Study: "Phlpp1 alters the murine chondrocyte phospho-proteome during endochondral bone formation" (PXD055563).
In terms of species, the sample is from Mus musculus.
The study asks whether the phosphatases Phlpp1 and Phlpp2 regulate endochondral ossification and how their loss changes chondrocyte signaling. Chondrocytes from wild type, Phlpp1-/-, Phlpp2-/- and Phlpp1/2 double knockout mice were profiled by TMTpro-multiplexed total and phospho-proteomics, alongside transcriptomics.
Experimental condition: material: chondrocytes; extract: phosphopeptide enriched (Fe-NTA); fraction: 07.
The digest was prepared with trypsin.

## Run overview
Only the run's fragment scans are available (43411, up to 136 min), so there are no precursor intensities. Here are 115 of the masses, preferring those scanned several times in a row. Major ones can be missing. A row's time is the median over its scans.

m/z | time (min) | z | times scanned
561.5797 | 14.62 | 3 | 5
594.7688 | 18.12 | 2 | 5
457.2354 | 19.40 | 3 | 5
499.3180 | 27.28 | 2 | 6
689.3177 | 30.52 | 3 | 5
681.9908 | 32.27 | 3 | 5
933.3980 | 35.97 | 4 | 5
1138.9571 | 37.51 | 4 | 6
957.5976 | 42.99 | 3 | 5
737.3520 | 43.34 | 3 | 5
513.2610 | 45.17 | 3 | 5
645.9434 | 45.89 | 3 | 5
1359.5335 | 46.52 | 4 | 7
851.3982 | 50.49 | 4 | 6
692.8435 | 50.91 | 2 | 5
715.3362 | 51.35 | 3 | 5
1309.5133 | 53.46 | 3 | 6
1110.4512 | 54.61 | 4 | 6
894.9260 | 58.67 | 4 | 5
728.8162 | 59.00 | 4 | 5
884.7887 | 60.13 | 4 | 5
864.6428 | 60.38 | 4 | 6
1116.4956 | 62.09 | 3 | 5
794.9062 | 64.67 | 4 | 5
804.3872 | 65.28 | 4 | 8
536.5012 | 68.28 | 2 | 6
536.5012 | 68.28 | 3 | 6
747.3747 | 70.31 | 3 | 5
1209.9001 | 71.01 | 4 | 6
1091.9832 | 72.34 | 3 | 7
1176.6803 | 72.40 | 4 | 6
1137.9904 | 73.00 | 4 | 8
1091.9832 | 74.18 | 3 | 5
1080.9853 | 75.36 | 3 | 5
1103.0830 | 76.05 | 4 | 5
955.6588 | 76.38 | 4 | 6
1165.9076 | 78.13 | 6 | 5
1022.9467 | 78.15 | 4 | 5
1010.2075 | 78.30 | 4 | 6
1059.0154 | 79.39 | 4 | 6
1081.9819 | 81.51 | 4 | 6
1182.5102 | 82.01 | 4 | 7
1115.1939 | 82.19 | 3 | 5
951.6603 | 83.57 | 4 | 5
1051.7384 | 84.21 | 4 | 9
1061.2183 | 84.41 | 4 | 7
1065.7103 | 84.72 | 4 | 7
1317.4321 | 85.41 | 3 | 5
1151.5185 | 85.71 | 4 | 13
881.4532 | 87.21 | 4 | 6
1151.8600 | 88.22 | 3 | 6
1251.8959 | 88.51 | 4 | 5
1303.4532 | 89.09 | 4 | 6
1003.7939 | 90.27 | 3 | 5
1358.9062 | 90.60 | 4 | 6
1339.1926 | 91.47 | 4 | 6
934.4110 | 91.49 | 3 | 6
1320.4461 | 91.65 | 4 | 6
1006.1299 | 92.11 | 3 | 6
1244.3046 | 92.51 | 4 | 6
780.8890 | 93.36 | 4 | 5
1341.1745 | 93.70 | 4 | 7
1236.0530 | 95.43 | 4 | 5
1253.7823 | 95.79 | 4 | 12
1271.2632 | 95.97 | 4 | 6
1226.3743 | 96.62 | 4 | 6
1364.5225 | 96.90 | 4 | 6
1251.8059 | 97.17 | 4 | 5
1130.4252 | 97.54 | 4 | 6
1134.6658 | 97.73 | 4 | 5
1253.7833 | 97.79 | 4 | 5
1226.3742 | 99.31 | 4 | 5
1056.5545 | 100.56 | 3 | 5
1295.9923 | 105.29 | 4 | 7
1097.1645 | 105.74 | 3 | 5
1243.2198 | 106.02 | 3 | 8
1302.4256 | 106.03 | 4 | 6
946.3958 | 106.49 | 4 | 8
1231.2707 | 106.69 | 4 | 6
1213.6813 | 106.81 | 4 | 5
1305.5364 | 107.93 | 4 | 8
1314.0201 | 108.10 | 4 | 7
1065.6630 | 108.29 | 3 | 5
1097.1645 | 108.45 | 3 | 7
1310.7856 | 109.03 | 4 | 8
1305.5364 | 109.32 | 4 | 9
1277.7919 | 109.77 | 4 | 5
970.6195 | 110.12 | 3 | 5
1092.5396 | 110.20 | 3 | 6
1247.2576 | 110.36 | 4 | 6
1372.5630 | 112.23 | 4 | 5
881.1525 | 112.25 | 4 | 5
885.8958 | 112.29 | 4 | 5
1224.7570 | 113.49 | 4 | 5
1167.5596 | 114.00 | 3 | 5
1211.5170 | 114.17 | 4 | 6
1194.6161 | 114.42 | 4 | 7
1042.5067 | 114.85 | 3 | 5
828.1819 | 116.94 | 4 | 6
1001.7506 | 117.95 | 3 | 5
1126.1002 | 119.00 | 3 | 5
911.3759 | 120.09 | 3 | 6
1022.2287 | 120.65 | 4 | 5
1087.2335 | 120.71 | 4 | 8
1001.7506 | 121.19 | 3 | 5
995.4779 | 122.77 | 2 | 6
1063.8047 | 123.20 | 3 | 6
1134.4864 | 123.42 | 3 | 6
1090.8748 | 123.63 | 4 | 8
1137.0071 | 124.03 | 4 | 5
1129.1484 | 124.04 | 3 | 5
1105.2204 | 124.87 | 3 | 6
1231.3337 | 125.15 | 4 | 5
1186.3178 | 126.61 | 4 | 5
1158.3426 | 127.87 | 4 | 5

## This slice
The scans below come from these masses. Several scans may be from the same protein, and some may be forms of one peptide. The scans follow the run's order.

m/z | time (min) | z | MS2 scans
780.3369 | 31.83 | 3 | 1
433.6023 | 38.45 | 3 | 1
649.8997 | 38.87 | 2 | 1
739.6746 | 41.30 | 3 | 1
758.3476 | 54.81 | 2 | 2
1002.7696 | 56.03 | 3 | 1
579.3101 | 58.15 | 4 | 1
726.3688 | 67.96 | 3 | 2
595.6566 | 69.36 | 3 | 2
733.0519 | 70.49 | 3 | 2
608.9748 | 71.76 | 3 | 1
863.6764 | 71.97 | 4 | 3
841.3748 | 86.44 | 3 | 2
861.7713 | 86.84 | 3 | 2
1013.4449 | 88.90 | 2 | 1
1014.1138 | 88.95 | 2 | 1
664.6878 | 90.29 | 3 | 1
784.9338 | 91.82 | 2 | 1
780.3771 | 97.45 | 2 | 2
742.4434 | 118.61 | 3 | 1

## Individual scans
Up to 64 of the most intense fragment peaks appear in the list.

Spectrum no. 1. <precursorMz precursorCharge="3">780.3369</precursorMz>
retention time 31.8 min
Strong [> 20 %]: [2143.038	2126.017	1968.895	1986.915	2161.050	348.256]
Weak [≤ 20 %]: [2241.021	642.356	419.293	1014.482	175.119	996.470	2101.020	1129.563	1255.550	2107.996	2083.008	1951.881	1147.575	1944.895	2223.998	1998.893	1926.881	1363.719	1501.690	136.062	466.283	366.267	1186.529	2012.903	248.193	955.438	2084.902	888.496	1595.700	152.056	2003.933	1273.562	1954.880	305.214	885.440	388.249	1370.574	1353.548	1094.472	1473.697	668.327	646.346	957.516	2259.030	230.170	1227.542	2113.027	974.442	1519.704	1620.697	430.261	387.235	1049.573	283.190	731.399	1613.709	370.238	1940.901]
Rank 1: [+304.2071]-S[+79.9663]RSRDS[+79.9663]GDENEPIQER
Match probability: 80%
Other candidates: [+304.2071]-SRS[+79.9663]RDS[+79.9663]GDENEPIQER (5%)
These differ only in where the modification sits.
Protein: Palladin (Palld, Q9ET54)
Matched peaks for the leading candidate: 642.356: y5, 1014.482: y8, 175.119: y1, 996.470: y8-H2O, 1255.550: y11-H3PO4, 1186.529: y10, 888.496: b5-H3PO4, 305.214: whole tag, 885.440: y7, 1370.574: y12-H3PO4, 1227.542: b8-H3PO4, 387.235: b4-H3PO4^2, 1613.709: y14-H3PO4

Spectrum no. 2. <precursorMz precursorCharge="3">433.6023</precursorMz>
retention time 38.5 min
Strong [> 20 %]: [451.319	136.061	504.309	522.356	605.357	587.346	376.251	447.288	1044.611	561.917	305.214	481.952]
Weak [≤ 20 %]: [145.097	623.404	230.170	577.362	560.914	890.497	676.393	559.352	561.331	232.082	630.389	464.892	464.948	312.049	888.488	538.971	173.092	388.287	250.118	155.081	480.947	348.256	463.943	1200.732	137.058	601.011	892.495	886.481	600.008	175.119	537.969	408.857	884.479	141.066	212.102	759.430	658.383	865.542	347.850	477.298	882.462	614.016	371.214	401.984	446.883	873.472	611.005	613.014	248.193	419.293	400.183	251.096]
Rank 1: [+304.2071]-AAGTATAK[+304.2071]
Match probability: 99%
Protein: Histone H1.4 (H1-4, P43274)
Matched peaks: 451.319: y1, 504.309: b3, 522.356: y2, 605.357: b4, 587.346: b4-H2O, 376.251: b1, 447.288: b2, 305.214: whole tag, 145.097: TA-CO internal, 623.404: y3, 577.362: a4, 676.393: b5, 173.092: TA internal, 155.081: TA-H2O internal, 348.256: a1, 759.430: b6-H2O, 658.383: b5-H2O, 419.293: a2

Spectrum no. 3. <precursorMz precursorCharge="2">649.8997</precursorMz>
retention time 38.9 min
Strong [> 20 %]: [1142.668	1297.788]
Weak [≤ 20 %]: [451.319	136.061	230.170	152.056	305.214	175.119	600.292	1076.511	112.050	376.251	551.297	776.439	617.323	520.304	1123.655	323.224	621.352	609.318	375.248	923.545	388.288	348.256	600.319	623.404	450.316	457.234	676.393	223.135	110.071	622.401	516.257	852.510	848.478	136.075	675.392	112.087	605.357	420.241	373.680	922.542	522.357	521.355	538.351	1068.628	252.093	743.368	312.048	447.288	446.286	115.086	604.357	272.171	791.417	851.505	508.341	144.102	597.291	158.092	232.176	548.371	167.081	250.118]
Same neutral mass as scan 2, at another charge and at about the same time. The peaks in common include that scan's b1, b2, b4, b5, y1, y2 and y3.
Rank 1: [+304.2071]-AAGTATAK[+304.2071]
Match probability: 90%
Protein: Histone H1.4 (H1-4, P43274)
Matched peaks: 451.319: y1, 305.214: whole tag, 376.251: b1, 923.545: y7, 348.256: a1, 623.404: y3, 676.393: b5, 852.510: y6, 848.478: b7, 605.357: b4, 522.357: y2, 447.288: b2

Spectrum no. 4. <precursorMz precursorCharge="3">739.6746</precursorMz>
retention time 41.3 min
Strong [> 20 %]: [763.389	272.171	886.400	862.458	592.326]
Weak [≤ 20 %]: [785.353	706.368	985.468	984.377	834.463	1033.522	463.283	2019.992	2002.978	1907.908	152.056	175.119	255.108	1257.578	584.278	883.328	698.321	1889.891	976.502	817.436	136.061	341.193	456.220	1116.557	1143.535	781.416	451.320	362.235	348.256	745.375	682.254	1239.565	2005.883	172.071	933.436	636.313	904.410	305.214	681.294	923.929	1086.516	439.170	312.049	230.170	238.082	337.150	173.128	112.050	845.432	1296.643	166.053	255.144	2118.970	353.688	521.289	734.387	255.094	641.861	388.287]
Rank 1: [+304.2071]-GTENGVNGTVTSNGADS[+79.9663]PR
Match probability: 99%
Protein: Translocating chain-associated membrane protein 1 (Tram1, Q91V04)
Matched peaks: 763.389: b5, 272.171: y2, 886.400: y9-H3PO4, 862.458: b6, 592.326: b3, 785.353: y8-H3PO4, 706.368: b4, 985.468: y10-H3PO4, 984.377: y9, 834.463: a6, 1033.522: b8, 463.283: b2, 175.119: y1, 1257.578: y13-H3PO4, 584.278: y6-H3PO4, 883.328: y8, 698.321: y7-H3PO4, 976.502: b7, 341.193: y3-H3PO4, 456.220: y4-H3PO4, 1116.557: b9-H2O, 1143.535: y12-H3PO4, 362.235: b1, 745.375: b5-H2O, 682.254: y6, 172.071: NG internal, 305.214: whole tag, 1086.516: y11-H3PO4, 439.170: y3, 845.432: b6-NH3, 255.144: y2-NH3

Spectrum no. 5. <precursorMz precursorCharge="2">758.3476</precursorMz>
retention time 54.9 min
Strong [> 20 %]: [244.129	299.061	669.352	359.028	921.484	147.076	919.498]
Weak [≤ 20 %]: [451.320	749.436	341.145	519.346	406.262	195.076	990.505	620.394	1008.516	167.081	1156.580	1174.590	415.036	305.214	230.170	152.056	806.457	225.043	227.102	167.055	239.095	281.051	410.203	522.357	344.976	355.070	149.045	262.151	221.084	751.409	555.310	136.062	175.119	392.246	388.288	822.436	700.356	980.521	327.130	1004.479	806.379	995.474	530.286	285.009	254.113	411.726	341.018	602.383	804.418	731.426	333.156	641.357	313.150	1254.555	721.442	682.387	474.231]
Rank 1: [+304.2071]-TLTEGDSPS[+79.9663]PQ
Match probability: 95%
Protein: Transmembrane ascorbate-dependent reductase CYB561 (Cyb561, Q60720)
Matched peaks: 244.129: y2, 921.484: b6, 147.076: y1, 749.436: b4, 519.346: b2, 406.262: b1, 990.505: b7-H2O, 620.394: b3, 1008.516: b7, 1174.590: b9-H3PO4, 305.214: whole tag, 806.457: b5, 227.102: y2-NH3, 410.203: y4-H3PO4, 980.521: a7, 602.383: b3-H2O, 731.426: b4-H2O, 313.150: y3-H3PO4, 1254.555: b9-H2O, 721.442: a4

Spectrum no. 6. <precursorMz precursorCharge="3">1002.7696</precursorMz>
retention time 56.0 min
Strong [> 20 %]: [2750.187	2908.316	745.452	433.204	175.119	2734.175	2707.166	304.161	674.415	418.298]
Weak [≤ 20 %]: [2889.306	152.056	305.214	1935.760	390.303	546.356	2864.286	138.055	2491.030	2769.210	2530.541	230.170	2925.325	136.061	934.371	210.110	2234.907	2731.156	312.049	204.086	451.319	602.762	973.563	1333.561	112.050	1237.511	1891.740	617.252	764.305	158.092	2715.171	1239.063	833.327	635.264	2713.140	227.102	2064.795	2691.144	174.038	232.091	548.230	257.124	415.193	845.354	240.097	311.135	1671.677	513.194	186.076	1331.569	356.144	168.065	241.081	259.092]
Rank 1: [+304.2071]-IQQAVESC[+57.0215]PEEEGGRTS[+79.9663]ESDEER
Match probability: 85%
Other candidates: [+304.2071]-IQQAVESC[+57.0215]PEEEGGRT[+79.9663]SESDEER (10%)
These differ only in where the modification sits.
Protein: Rho guanine nucleotide exchange factor 28 (Arhgef28, P97433)
Matched peaks for the leading candidate: 745.452: b4, 433.204: y3, 175.119: y1, 304.161: y2, 674.415: b3, 418.298: b1, 305.214: whole tag, 1935.760: y17-H3PO4, 390.303: a1, 546.356: b2, 2491.030: y22-H3PO4, 934.371: y8-H3PO4, 2234.907: y20-H3PO4, 602.762: y11-H3PO4^2, 973.563: b6, 1333.561: y12-H3PO4, 617.252: y5-H2O, 764.305: y6, 158.092: y1-NH3, 833.327: y7-H3PO4, 635.264: y5, 227.102: PE internal, 2064.795: y18-H3PO4, 548.230: y4, 257.124: QQ internal, 415.193: y3-H2O, 356.144: PEE internal, 241.081: EE-H2O internal, 259.092: EE internal

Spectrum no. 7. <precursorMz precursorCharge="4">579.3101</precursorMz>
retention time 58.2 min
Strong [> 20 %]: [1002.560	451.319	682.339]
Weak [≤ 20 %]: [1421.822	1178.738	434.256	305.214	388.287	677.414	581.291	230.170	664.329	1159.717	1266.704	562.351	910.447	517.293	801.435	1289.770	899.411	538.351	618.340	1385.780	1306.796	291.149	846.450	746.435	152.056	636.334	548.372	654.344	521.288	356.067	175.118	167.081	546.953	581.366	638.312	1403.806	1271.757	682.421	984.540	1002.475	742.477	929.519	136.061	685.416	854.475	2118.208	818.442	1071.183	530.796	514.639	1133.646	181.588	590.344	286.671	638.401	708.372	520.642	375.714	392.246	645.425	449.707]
Rank 1: [+304.2071]-EM[+15.9949]TLDQK[+304.2071]S[+79.9663]PEK[+304.2071]
Match probability: 99%
Protein: Microtubule-associated protein 1A (Map1a, Q9QYR6)
Matched peaks: 451.319: y1, 682.339: b3, 1421.822: y7-H3PO4, 1178.738: y5-H3PO4, 434.256: b1, 305.214: whole tag, 677.414: y3, 581.291: b2, 664.329: b3-H2O, 562.351: y2-H2O, 910.447: b5, 517.293: b2-CH4SO, 618.340: b3-CH4SO, 1306.796: y6-H3PO4, 846.450: b5-CH4SO, 746.435: y4-H3PO4, 654.344: a3

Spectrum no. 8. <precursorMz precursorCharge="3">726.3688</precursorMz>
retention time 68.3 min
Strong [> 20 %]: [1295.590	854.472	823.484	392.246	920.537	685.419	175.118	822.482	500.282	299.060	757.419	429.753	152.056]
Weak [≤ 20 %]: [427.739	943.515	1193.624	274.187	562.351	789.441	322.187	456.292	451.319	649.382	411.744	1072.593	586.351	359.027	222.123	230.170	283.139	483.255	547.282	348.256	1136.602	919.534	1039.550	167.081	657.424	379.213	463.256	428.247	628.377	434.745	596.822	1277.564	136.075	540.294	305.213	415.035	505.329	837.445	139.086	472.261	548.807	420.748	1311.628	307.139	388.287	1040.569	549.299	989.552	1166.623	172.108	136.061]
Rank 1: [+304.2071]-SIGSAS[+79.9663]PGPGQPPLSSPTR
Match probability: 98%
Protein: Palmitoyltransferase ZDHHC5 (Zdhhc5, Q8VDZ4)
Matched peaks: 854.472: y8, 392.246: b1, 175.118: y1, 757.419: y7, 427.739: y8^2, 943.515: b8-H3PO4, 1193.624: y12, 562.351: b3, 789.441: b6-H3PO4, 649.382: b4, 283.139: PGQ internal, 483.255: y9-NH3^2, 547.282: y5, 1136.602: y11, 1039.550: y10, 379.213: y7^2, 305.213: whole tag, 505.329: b2, 837.445: y8-NH3, 1040.569: b9-H3PO4

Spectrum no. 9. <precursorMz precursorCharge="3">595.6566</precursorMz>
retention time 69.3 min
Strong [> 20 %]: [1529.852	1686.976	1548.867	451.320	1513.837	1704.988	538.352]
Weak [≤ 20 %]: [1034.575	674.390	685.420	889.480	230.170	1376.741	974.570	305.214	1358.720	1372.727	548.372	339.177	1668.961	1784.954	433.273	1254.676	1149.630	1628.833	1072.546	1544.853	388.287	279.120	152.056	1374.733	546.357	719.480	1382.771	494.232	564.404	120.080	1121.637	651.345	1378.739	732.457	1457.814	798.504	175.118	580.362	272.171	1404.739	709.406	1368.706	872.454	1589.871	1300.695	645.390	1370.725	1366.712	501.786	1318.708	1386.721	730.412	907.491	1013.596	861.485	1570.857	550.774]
Rank 1: [+304.2071]-SRGS[+79.9663]TNLFSK[+304.2071]
Match probability: 55%
Other candidates: [+304.2071]-S[+79.9663]RGSTNLFSK[+304.2071] (40%)
These differ only in where the modification sits.
Protein: MAP/microtubule affinity-regulating kinase 3 (Mark3, Q03141)
Matched peaks for the leading candidate: 451.320: y1, 538.352: y2, 674.390: b4-H3PO4, 685.420: y3, 889.480: b6-H3PO4, 305.214: whole tag, 1784.954: prec, 1149.630: b8-H3PO4, 494.232: b6^2, 120.080: immonium F, 798.504: y4, 501.786: b7-H3PO4^2, 1013.596: y6, 550.774: b7^2

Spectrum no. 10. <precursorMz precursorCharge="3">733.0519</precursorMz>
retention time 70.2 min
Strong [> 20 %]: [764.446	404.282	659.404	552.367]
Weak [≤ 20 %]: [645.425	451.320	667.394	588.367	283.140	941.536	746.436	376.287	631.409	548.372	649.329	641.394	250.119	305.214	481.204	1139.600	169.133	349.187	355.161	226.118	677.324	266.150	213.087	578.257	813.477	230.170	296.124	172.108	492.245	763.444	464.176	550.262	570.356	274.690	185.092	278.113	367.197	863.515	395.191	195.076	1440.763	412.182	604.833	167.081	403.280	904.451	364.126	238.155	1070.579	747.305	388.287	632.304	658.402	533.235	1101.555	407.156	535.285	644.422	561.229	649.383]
Rank 1: [+304.2071]-VPSAPGQES[+79.9663]PVPDTK[+304.2071]
Match probability: 99%
Protein: Microtubule-associated protein 1A (Map1a, Q9QYR6)
Matched peaks: 764.446: y4, 404.282: b1, 659.404: b4, 552.367: y2, 451.320: y1, 667.394: y3, 588.367: b3, 283.140: PGQ internal, 941.536: b7, 746.436: y4-H2O, 376.287: a1, 631.409: a4, 641.394: b4-H2O, 305.214: whole tag, 1139.600: b9-H3PO4, 226.118: APG internal, 213.087: PD internal, 813.477: b6, 570.356: b3-H2O, 185.092: PS internal, 863.515: y5, 1440.763: y11-H3PO4, 412.182: PGQE internal, 167.081: PS-H2O internal, 364.126: S[+79.9663]PV internal, 1070.579: b8, 649.383: y3-H2O

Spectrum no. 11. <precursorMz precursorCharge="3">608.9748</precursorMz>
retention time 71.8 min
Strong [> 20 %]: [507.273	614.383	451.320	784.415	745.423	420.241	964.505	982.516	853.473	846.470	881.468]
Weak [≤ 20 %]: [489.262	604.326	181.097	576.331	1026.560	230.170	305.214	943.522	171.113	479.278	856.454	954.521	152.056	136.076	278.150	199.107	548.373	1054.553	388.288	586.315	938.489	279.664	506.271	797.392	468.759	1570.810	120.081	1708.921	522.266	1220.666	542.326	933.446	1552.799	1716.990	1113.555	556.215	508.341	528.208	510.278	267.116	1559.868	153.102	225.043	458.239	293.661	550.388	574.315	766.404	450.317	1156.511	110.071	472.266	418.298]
Rank 1: [+304.2071]-DSPPT[+79.9663]PTMYK[+304.2071]
Match probability: 99%
Protein: Palmitoyltransferase ZDHHC5 (Zdhhc5, Q8VDZ4)
Matched peaks: 507.273: b2, 614.383: y2, 451.320: y1, 784.415: b5-H3PO4, 745.423: y3, 420.241: b1, 982.516: b7-H3PO4, 846.470: y4, 881.468: b6-H3PO4, 489.262: b2-H2O, 604.326: b3, 181.097: PT-H2O internal, 576.331: a3, 1026.560: y6-H3PO4, 305.214: whole tag, 943.522: y5, 171.113: PT-CO internal, 479.278: a2, 136.076: immonium Y, 199.107: PT internal, 586.315: b3-H2O, 1220.666: y8-H3PO4, 1113.555: b8-H3PO4, 472.266: y5^2

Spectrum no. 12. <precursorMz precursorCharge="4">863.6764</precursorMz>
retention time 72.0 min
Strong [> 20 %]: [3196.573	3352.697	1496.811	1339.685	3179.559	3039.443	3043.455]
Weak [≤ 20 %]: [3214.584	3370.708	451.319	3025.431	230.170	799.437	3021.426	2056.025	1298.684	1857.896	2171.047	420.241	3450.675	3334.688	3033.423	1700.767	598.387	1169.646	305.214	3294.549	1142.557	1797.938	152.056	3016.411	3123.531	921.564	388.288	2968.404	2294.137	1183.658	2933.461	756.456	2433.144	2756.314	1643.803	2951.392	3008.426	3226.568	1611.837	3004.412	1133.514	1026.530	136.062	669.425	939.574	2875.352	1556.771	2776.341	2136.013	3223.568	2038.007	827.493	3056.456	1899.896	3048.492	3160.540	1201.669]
Rank 1: [+304.2071]-DK[+304.2071]S[+79.9663]FDDEESVDGNRPSSAASAFK[+304.2071]
Match probability: 90%
Other candidates: [+304.2071]-DK[+304.2071]SFDDEES[+79.9663]VDGNRPSSAASAFK[+304.2071] (10%)
These differ only in where the modification sits.
Protein: Isoform 2 of CLIP-associating protein 2 (Clasp2, Q8BRT1-5) (or a close relative)
Matched peaks for the leading candidate: 1496.811: y12, 451.319: y1, 2056.025: y17, 1298.684: b6-H3PO4, 1857.896: b11-H3PO4, 2171.047: y18, 420.241: b1, 598.387: y2, 1169.646: y9, 305.214: whole tag, 1797.938: y15, 921.564: b3-H3PO4, 1183.658: b5-H3PO4, 756.456: y4, 2433.144: y20, 2756.314: b21-H3PO4, 1643.803: b9-H3PO4, 1611.837: y13, 1133.514: b14-NH3^2, 669.425: y3, 1556.771: b8-H3PO4, 2038.007: y17-H2O, 827.493: y5

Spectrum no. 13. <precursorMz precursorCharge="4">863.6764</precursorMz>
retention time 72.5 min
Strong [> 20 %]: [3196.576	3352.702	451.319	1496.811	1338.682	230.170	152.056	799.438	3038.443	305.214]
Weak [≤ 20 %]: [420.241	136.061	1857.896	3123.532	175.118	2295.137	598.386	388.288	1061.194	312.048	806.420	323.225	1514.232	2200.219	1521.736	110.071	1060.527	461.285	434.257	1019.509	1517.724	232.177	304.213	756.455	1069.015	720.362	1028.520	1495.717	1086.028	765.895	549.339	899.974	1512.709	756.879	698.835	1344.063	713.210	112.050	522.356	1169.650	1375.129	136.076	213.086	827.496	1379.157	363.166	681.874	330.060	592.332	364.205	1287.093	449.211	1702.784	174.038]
Same precursor as scan 12. Recurring here: that scan's b1, y1, y2, y4, y5, y9 and y12.
Rank 1: [+304.2071]-DK[+304.2071]S[+79.9663]FDDEESVDGNRPSSAASAFK[+304.2071]
Match probability: 99%
Protein: Isoform 2 of CLIP-associating protein 2 (Clasp2, Q8BRT1-5) (or a close relative)
Matched peaks: 451.319: y1, 1496.811: y12, 305.214: whole tag, 420.241: b1, 1857.896: b11-H3PO4, 598.386: y2, 806.420: y13^2, 461.285: b3-H3PO4^2, 1019.509: y17-H2O^2, 756.455: y4, 1028.520: y17^2, 1086.028: y18^2, 698.835: b6^2, 1169.650: y9, 827.496: y5, 592.332: b5-H3PO4^2

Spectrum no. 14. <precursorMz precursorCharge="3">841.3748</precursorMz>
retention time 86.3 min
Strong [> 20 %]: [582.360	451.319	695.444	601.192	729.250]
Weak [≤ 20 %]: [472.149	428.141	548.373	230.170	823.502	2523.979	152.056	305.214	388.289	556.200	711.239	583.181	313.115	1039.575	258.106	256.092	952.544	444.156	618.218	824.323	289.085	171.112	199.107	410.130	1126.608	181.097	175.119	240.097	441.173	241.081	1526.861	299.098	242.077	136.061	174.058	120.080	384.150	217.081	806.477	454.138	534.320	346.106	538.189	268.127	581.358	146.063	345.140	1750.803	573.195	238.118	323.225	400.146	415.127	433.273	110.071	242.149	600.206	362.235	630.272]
Rank 1: [+42.0106]-MDGS[+79.9663]GEQLGSGGPTSSEQIMK[+304.2071]
Match probability: 95%
Protein: Apoptosis regulator BAX (Bax, Q07813)
Matched peaks: 582.360: y2, 451.319: y1, 695.444: y3, 601.192: b6-H3PO4, 729.250: b7-H3PO4, 472.149: b5-H3PO4, 823.502: y4, 305.214: whole tag, 1039.575: y6, 258.106: EQ internal, 952.544: y5, 289.085: b2, 171.112: LG internal, 199.107: PT internal, 1126.608: y7, 181.097: PT-H2O internal, 240.097: EQ-H2O internal, 174.058: b1, 217.081: SE internal, 806.477: y4-NH3, 346.106: b3, 146.063: a1, 345.140: SEQ internal, 415.127: b4-H3PO4, 242.149: QL internal, 630.272: PTSSEQ internal

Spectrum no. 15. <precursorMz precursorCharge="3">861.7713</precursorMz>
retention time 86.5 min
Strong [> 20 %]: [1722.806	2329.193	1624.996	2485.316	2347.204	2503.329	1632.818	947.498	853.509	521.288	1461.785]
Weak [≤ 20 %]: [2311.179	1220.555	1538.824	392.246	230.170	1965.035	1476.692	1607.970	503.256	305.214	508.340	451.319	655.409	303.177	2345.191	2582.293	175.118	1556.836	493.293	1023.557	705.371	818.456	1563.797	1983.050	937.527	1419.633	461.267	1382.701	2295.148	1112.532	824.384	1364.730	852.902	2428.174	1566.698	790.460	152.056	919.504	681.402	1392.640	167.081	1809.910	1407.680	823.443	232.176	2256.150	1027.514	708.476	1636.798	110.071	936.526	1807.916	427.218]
Rank 1: [+304.2071]-SEPSLEPESFRS[+79.9663]PTFGK[+304.2071]
Match probability: 98%
Protein: Palmitoyltransferase ZDHHC5 (Zdhhc5, Q8VDZ4)
Matched peaks: 1632.818: b12-H3PO4, 947.498: b6, 853.509: y5, 521.288: b2, 1538.824: y11-H3PO4, 392.246: b1, 1965.035: y15-H3PO4, 305.214: whole tag, 508.340: y2, 451.319: y1, 655.409: y3, 493.293: a2, 705.371: b4, 818.456: b5, 1563.797: b11, 790.460: a5, 919.504: a6, 1636.798: y11, 427.218: EPSL internal

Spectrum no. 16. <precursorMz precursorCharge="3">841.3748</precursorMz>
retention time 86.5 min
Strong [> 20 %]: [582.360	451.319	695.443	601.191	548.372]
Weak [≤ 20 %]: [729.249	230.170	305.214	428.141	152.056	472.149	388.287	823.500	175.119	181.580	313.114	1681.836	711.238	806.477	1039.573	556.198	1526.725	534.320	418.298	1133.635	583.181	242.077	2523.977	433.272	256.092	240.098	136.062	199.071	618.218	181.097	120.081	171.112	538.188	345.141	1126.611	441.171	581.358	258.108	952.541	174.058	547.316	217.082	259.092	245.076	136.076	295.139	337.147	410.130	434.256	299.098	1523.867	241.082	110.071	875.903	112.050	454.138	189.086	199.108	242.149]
The same precursor as scan 14 and at about the same time. Recurring here: that scan's b1, y1, y2, y3, y4, y5, y6 and y7.
Rank 1: [+42.0106]-MDGS[+79.9663]GEQLGSGGPTSSEQIMK[+304.2071]
Match probability: 95%
Protein: Apoptosis regulator BAX (Bax, Q07813)
Matched peaks: 582.360: y2, 451.319: y1, 695.443: y3, 601.191: b6-H3PO4, 729.249: b7-H3PO4, 305.214: whole tag, 472.149: b5-H3PO4, 823.500: y4, 806.477: y4-NH3, 1039.573: y6, 240.098: EQ-H2O internal, 199.071: SE-H2O internal, 181.097: PT-H2O internal, 171.112: LG internal, 345.141: SEQ internal, 1126.611: y7, 258.108: EQ internal, 952.541: y5, 174.058: b1, 217.082: SE internal, 189.086: TS internal, 199.108: PT internal, 242.149: QL internal

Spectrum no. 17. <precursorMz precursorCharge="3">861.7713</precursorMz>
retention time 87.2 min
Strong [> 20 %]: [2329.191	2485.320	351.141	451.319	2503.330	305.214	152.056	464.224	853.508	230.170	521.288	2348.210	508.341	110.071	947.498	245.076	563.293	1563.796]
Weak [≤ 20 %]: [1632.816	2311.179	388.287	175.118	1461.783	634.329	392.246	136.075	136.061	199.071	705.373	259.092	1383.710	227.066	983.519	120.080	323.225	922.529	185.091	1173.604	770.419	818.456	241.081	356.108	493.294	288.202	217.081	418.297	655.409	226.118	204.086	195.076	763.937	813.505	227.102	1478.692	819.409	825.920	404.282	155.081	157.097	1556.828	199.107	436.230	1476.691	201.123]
Same precursor as scan 15. Recurring here: that scan's b4, b5, b6, b11, y1, y2, y3 and y5.
Rank 1: [+304.2071]-SEPSLEPESFRS[+79.9663]PTFGK[+304.2071]
Match probability: 95%
Protein: Palmitoyltransferase ZDHHC5 (Zdhhc5, Q8VDZ4)
Matched peaks: 451.319: y1, 305.214: whole tag, 853.508: y5, 521.288: b2, 508.341: y2, 947.498: b6, 1563.796: b11, 1632.816: b12-H3PO4, 392.246: b1, 705.373: b4, 120.080: immonium F, 922.529: y6-H3PO4, 1173.604: b8, 818.456: b5, 493.294: a2, 655.409: y3

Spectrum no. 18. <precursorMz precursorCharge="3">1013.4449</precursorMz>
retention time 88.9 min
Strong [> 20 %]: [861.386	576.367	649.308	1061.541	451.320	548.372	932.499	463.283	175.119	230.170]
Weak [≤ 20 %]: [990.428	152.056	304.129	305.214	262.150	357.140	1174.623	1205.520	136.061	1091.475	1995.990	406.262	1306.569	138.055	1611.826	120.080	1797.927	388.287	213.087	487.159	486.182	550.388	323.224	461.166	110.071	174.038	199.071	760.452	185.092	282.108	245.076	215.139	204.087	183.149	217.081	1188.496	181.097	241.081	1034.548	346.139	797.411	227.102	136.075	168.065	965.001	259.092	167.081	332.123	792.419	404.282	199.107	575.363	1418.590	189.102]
Rank 1: [+304.2071]-TGLPSGDELDS[+79.9663]FETNTEPDC[+57.0215]NISR
Match probability: 98%
Protein: Rho guanine nucleotide exchange factor 28 (Arhgef28, P97433)
Matched peaks: 861.386: y7, 576.367: b3, 649.308: y5, 1061.541: b8, 548.372: a3, 932.499: b7, 463.283: b2, 175.119: y1, 990.428: y8, 305.214: whole tag, 262.150: y2, 357.140: PSGD internal, 1174.623: b9, 1205.520: y10, 1091.475: y9, 406.262: b1, 1306.569: y11, 120.080: immonium F, 213.087: PD internal, 487.159: PDC[+57.0215]N internal, 486.182: PSGDE internal, 760.452: b5, 185.092: PS internal, 245.076: DE internal, 217.081: DE-CO internal, 1188.496: y10-NH3, 227.102: EP internal, 167.081: PS-H2O internal, 199.107: EP-CO internal, 1418.590: y12-NH3

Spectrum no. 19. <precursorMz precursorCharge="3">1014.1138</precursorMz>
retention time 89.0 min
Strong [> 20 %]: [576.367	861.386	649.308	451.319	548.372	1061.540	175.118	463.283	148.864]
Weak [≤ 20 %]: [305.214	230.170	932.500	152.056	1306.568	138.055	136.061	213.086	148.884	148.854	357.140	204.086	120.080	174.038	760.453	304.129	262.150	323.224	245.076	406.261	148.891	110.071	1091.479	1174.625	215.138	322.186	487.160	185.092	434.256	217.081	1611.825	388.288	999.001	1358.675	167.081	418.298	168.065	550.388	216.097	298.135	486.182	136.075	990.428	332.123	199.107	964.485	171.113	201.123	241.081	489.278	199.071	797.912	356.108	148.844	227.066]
Rank 1: [+304.2071]-TGLPSGDELDS[+79.9663]FETNTEPDC[+57.0215]NISR via the M+2 peak
Match probability: 98%
Protein: Rho guanine nucleotide exchange factor 28 (Arhgef28, P97433)
Matched peaks: 576.367: b3, 861.386: y7, 649.308: y5, 548.372: a3, 1061.540: b8, 175.118: y1, 463.283: b2, 305.214: whole tag, 932.500: b7, 1306.568: y11, 213.086: PD internal, 357.140: PSGD internal, 120.080: immonium F, 760.453: b5, 262.150: y2, 245.076: DE internal, 406.261: b1, 1091.479: y9, 1174.625: b9, 487.160: PDC[+57.0215]N internal, 185.092: PS internal, 217.081: DE-CO internal, 1358.675: b11-H3PO4, 167.081: PS-H2O internal, 216.097: TN internal, 486.182: PSGDE internal, 990.428: y8, 171.113: GL internal, 201.123: IS internal, 489.278: y4, 227.066: DE-H2O internal

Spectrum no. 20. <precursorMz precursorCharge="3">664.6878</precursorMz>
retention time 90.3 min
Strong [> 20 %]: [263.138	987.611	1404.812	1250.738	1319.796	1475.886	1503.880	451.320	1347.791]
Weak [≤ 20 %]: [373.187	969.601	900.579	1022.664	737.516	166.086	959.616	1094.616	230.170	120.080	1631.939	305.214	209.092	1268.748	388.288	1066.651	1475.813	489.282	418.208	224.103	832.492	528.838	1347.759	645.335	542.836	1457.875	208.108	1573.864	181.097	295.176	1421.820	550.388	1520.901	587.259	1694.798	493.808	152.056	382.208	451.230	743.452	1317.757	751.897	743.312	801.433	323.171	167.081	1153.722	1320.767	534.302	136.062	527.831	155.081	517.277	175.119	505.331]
Rank 1: [+304.2071]-K[+304.2071]YSPPS[+79.9663]PGVQPF
Match probability: 99%
Protein: Krueppel-like factor 3 (Klf3, Q60980)
Matched peaks: 263.138: y2, 987.611: b3, 1404.812: b8-H3PO4, 1250.738: b6-H3PO4, 1503.880: b9-H3PO4, 1347.791: b7-H3PO4, 373.187: y3-H2O, 969.601: b3-H2O, 900.579: b2, 737.516: b1, 166.086: y1, 959.616: a3, 120.080: immonium F, 1631.939: b10-H3PO4, 305.214: whole tag, 1066.651: b4-H2O, 542.836: b4^2, 382.208: PGVQ internal, 751.897: b8^2, 801.433: b9^2, 155.081: PG internal

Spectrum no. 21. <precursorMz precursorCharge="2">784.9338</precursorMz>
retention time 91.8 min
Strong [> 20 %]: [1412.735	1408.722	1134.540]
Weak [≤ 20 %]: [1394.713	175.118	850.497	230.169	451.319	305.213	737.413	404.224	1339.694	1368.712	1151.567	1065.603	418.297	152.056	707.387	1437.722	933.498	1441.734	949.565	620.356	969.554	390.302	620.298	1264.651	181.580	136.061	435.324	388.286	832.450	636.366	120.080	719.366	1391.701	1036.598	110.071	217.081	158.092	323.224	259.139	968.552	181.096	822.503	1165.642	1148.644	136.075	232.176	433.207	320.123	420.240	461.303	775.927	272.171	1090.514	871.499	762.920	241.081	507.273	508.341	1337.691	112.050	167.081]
Rank 1: [+304.2071]-LW[+31.9898]TLVSEQTR
Match probability: 90%
Protein: Large ribosomal subunit protein uL15 (Rpl27a, P14115)
Matched peaks: 1134.540: y9-NH3, 175.118: y1, 850.497: b4, 305.213: whole tag, 737.413: b3, 404.224: y3, 1151.567: y9, 418.297: b1, 933.498: y8, 949.565: b5, 390.302: a1, 620.298: y5, 832.450: y7, 636.366: b2, 719.366: y6, 1036.598: b6, 158.092: y1-NH3, 259.139: y2-NH3, 822.503: a4, 1165.642: b7, 433.207: W[+31.9898]TL internal, 775.927: prec-H2O^2

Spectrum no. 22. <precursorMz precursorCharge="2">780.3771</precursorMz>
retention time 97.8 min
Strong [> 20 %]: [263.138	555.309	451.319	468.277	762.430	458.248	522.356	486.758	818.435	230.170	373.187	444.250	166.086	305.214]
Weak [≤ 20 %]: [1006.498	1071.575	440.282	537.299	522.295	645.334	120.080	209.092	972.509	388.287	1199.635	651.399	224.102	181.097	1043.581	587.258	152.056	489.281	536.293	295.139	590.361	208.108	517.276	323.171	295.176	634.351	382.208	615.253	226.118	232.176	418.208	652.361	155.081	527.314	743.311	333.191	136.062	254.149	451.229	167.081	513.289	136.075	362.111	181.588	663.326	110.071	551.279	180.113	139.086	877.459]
Relative to scan 20, this peptide measures about 432.30 Da lighter. Shared peaks include that scan's y1 and y2. Moved by the same mass: scan 20's b2 to 468.277 (b1 here), b3 to 555.309 (b2 here).
Rank 1: [+304.2071]-YSPPS[+79.9663]PGVQPF
Match probability: 99%
Protein: Krueppel-like factor 3 (Klf3, Q60980)
Matched peaks: 263.138: y2, 555.309: b2, 468.277: b1, 818.435: b5-H3PO4, 373.187: y3-H2O, 166.086: y1, 305.214: whole tag, 1071.575: b8-H3PO4, 440.282: a1, 537.299: b2-H2O, 120.080: immonium F, 972.509: b7-H3PO4, 1199.635: b9-H3PO4, 634.351: b3-H2O, 382.208: PGVQ internal, 615.253: PPS[+79.9663]PGV internal, 226.118: QP internal, 652.361: b3, 155.081: PG internal, 527.314: a2, 254.149: PGV internal, 136.075: immonium Y, 362.111: PPS[+79.9663] internal

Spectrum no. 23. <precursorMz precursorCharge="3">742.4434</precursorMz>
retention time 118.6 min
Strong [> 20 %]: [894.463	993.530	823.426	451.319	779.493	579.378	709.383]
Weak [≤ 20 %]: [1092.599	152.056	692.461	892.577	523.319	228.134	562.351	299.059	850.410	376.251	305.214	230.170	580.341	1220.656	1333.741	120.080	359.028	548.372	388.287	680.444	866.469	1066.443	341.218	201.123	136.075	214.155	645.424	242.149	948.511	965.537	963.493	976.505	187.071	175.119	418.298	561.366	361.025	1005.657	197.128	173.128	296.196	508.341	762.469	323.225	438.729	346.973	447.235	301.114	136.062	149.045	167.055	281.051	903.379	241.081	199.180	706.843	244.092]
Rank 1: [+304.2071]-AFGENAVVQLISLQK[+304.2071]
Match probability: 99%
Protein: von Willebrand factor A domain-containing protein 5A (Vwa5a, Q99KC8)
Matched peaks: 894.463: b6, 993.530: b7, 823.426: b5, 451.319: y1, 779.493: y4, 579.378: y2, 709.383: b4, 1092.599: b8, 692.461: y3, 892.577: y5, 523.319: b2, 228.134: VQ internal, 562.351: y2-NH3, 376.251: b1, 305.214: whole tag, 580.341: b3, 1220.656: b9, 1333.741: b10, 120.080: immonium F, 866.469: a6, 341.218: VQL internal, 201.123: IS internal, 214.155: QL-CO internal, 242.149: QL internal, 965.537: a7, 976.505: b7-NH3, 187.071: GE internal, 561.366: y2-H2O, 1005.657: y6, 173.128: IS-CO internal, 762.469: y4-NH3, 301.114: GEN internal, 244.092: EN internal

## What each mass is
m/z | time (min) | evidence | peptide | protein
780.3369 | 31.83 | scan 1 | [+304.2071]-S[+79.9663]RSRDS[+79.9663]GDENEPIQER (site uncertain) | Palld
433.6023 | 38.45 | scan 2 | [+304.2071]-AAGTATAK[+304.2071] | H1-4
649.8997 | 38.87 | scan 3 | [+304.2071]-AAGTATAK[+304.2071] | H1-4
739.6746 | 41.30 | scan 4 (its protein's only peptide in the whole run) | [+304.2071]-GTENGVNGTVTSNGADS[+79.9663]PR | Tram1 (rests on one peptide)
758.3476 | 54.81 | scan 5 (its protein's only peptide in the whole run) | [+304.2071]-TLTEGDSPS[+79.9663]PQ | Cyb561 (rests on one peptide)
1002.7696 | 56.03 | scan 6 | [+304.2071]-IQQAVESC[+57.0215]PEEEGGRTS[+79.9663]ESDEER (site uncertain) | Arhgef28
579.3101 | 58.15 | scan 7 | [+304.2071]-EM[+15.9949]TLDQK[+304.2071]S[+79.9663]PEK[+304.2071] | Map1a
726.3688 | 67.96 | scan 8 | [+304.2071]-SIGSAS[+79.9663]PGPGQPPLSSPTR | Zdhhc5
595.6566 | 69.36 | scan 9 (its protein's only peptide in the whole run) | [+304.2071]-SRGS[+79.9663]TNLFSK[+304.2071] (site uncertain) | Mark3 (rests on one peptide)
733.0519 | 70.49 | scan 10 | [+304.2071]-VPSAPGQES[+79.9663]PVPDTK[+304.2071] | Map1a
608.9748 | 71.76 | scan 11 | [+304.2071]-DSPPT[+79.9663]PTMYK[+304.2071] | Zdhhc5
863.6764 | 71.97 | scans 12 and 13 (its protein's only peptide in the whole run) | [+304.2071]-DK[+304.2071]S[+79.9663]FDDEESVDGNRPSSAASAFK[+304.2071] | Clasp2 (or a close relative) (rests on one peptide)
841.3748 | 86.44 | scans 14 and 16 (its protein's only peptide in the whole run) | [+42.0106]-MDGS[+79.9663]GEQLGSGGPTSSEQIMK[+304.2071] | Bax (rests on one peptide)
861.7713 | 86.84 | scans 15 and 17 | [+304.2071]-SEPSLEPESFRS[+79.9663]PTFGK[+304.2071] | Zdhhc5
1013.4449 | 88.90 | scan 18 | [+304.2071]-TGLPSGDELDS[+79.9663]FETNTEPDC[+57.0215]NISR | Arhgef28
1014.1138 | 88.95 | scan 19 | [+304.2071]-TGLPSGDELDS[+79.9663]FETNTEPDC[+57.0215]NISR via the M+2 peak | Arhgef28
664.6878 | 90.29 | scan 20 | [+304.2071]-K[+304.2071]YSPPS[+79.9663]PGVQPF | Klf3
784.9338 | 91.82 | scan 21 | [+304.2071]-LW[+31.9898]TLVSEQTR | Rpl27a
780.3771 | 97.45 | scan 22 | [+304.2071]-YSPPS[+79.9663]PGVQPF | Klf3
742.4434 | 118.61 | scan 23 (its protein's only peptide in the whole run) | [+304.2071]-AFGENAVVQLISLQK[+304.2071] | Vwa5a (rests on one peptide)

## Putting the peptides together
- Scans 6, 18 and 19: 2 peptides of Rho guanine nucleotide exchange factor 28 (Arhgef28, P97433). These scans cover residues 508-531 and 1180-1202 of its 1700 residues.
- Scans 7 and 10: 2 peptides of Microtubule-associated protein 1A (Map1a, Q9QYR6). These scans cover residues 1573-1583 and 1781-1795 of its 2776 residues.
- Scans 8, 11, 15 and 17: 3 peptides of Palmitoyltransferase ZDHHC5 (Zdhhc5, Q8VDZ4). These scans cover residues 344-353, 398-414 and 679-697 of its 715 residues.
- Scans 20 and 22: 2 peptides of Krueppel-like factor 3 (Klf3, Q60980). These scans cover residues 105-116 of its 344 residues.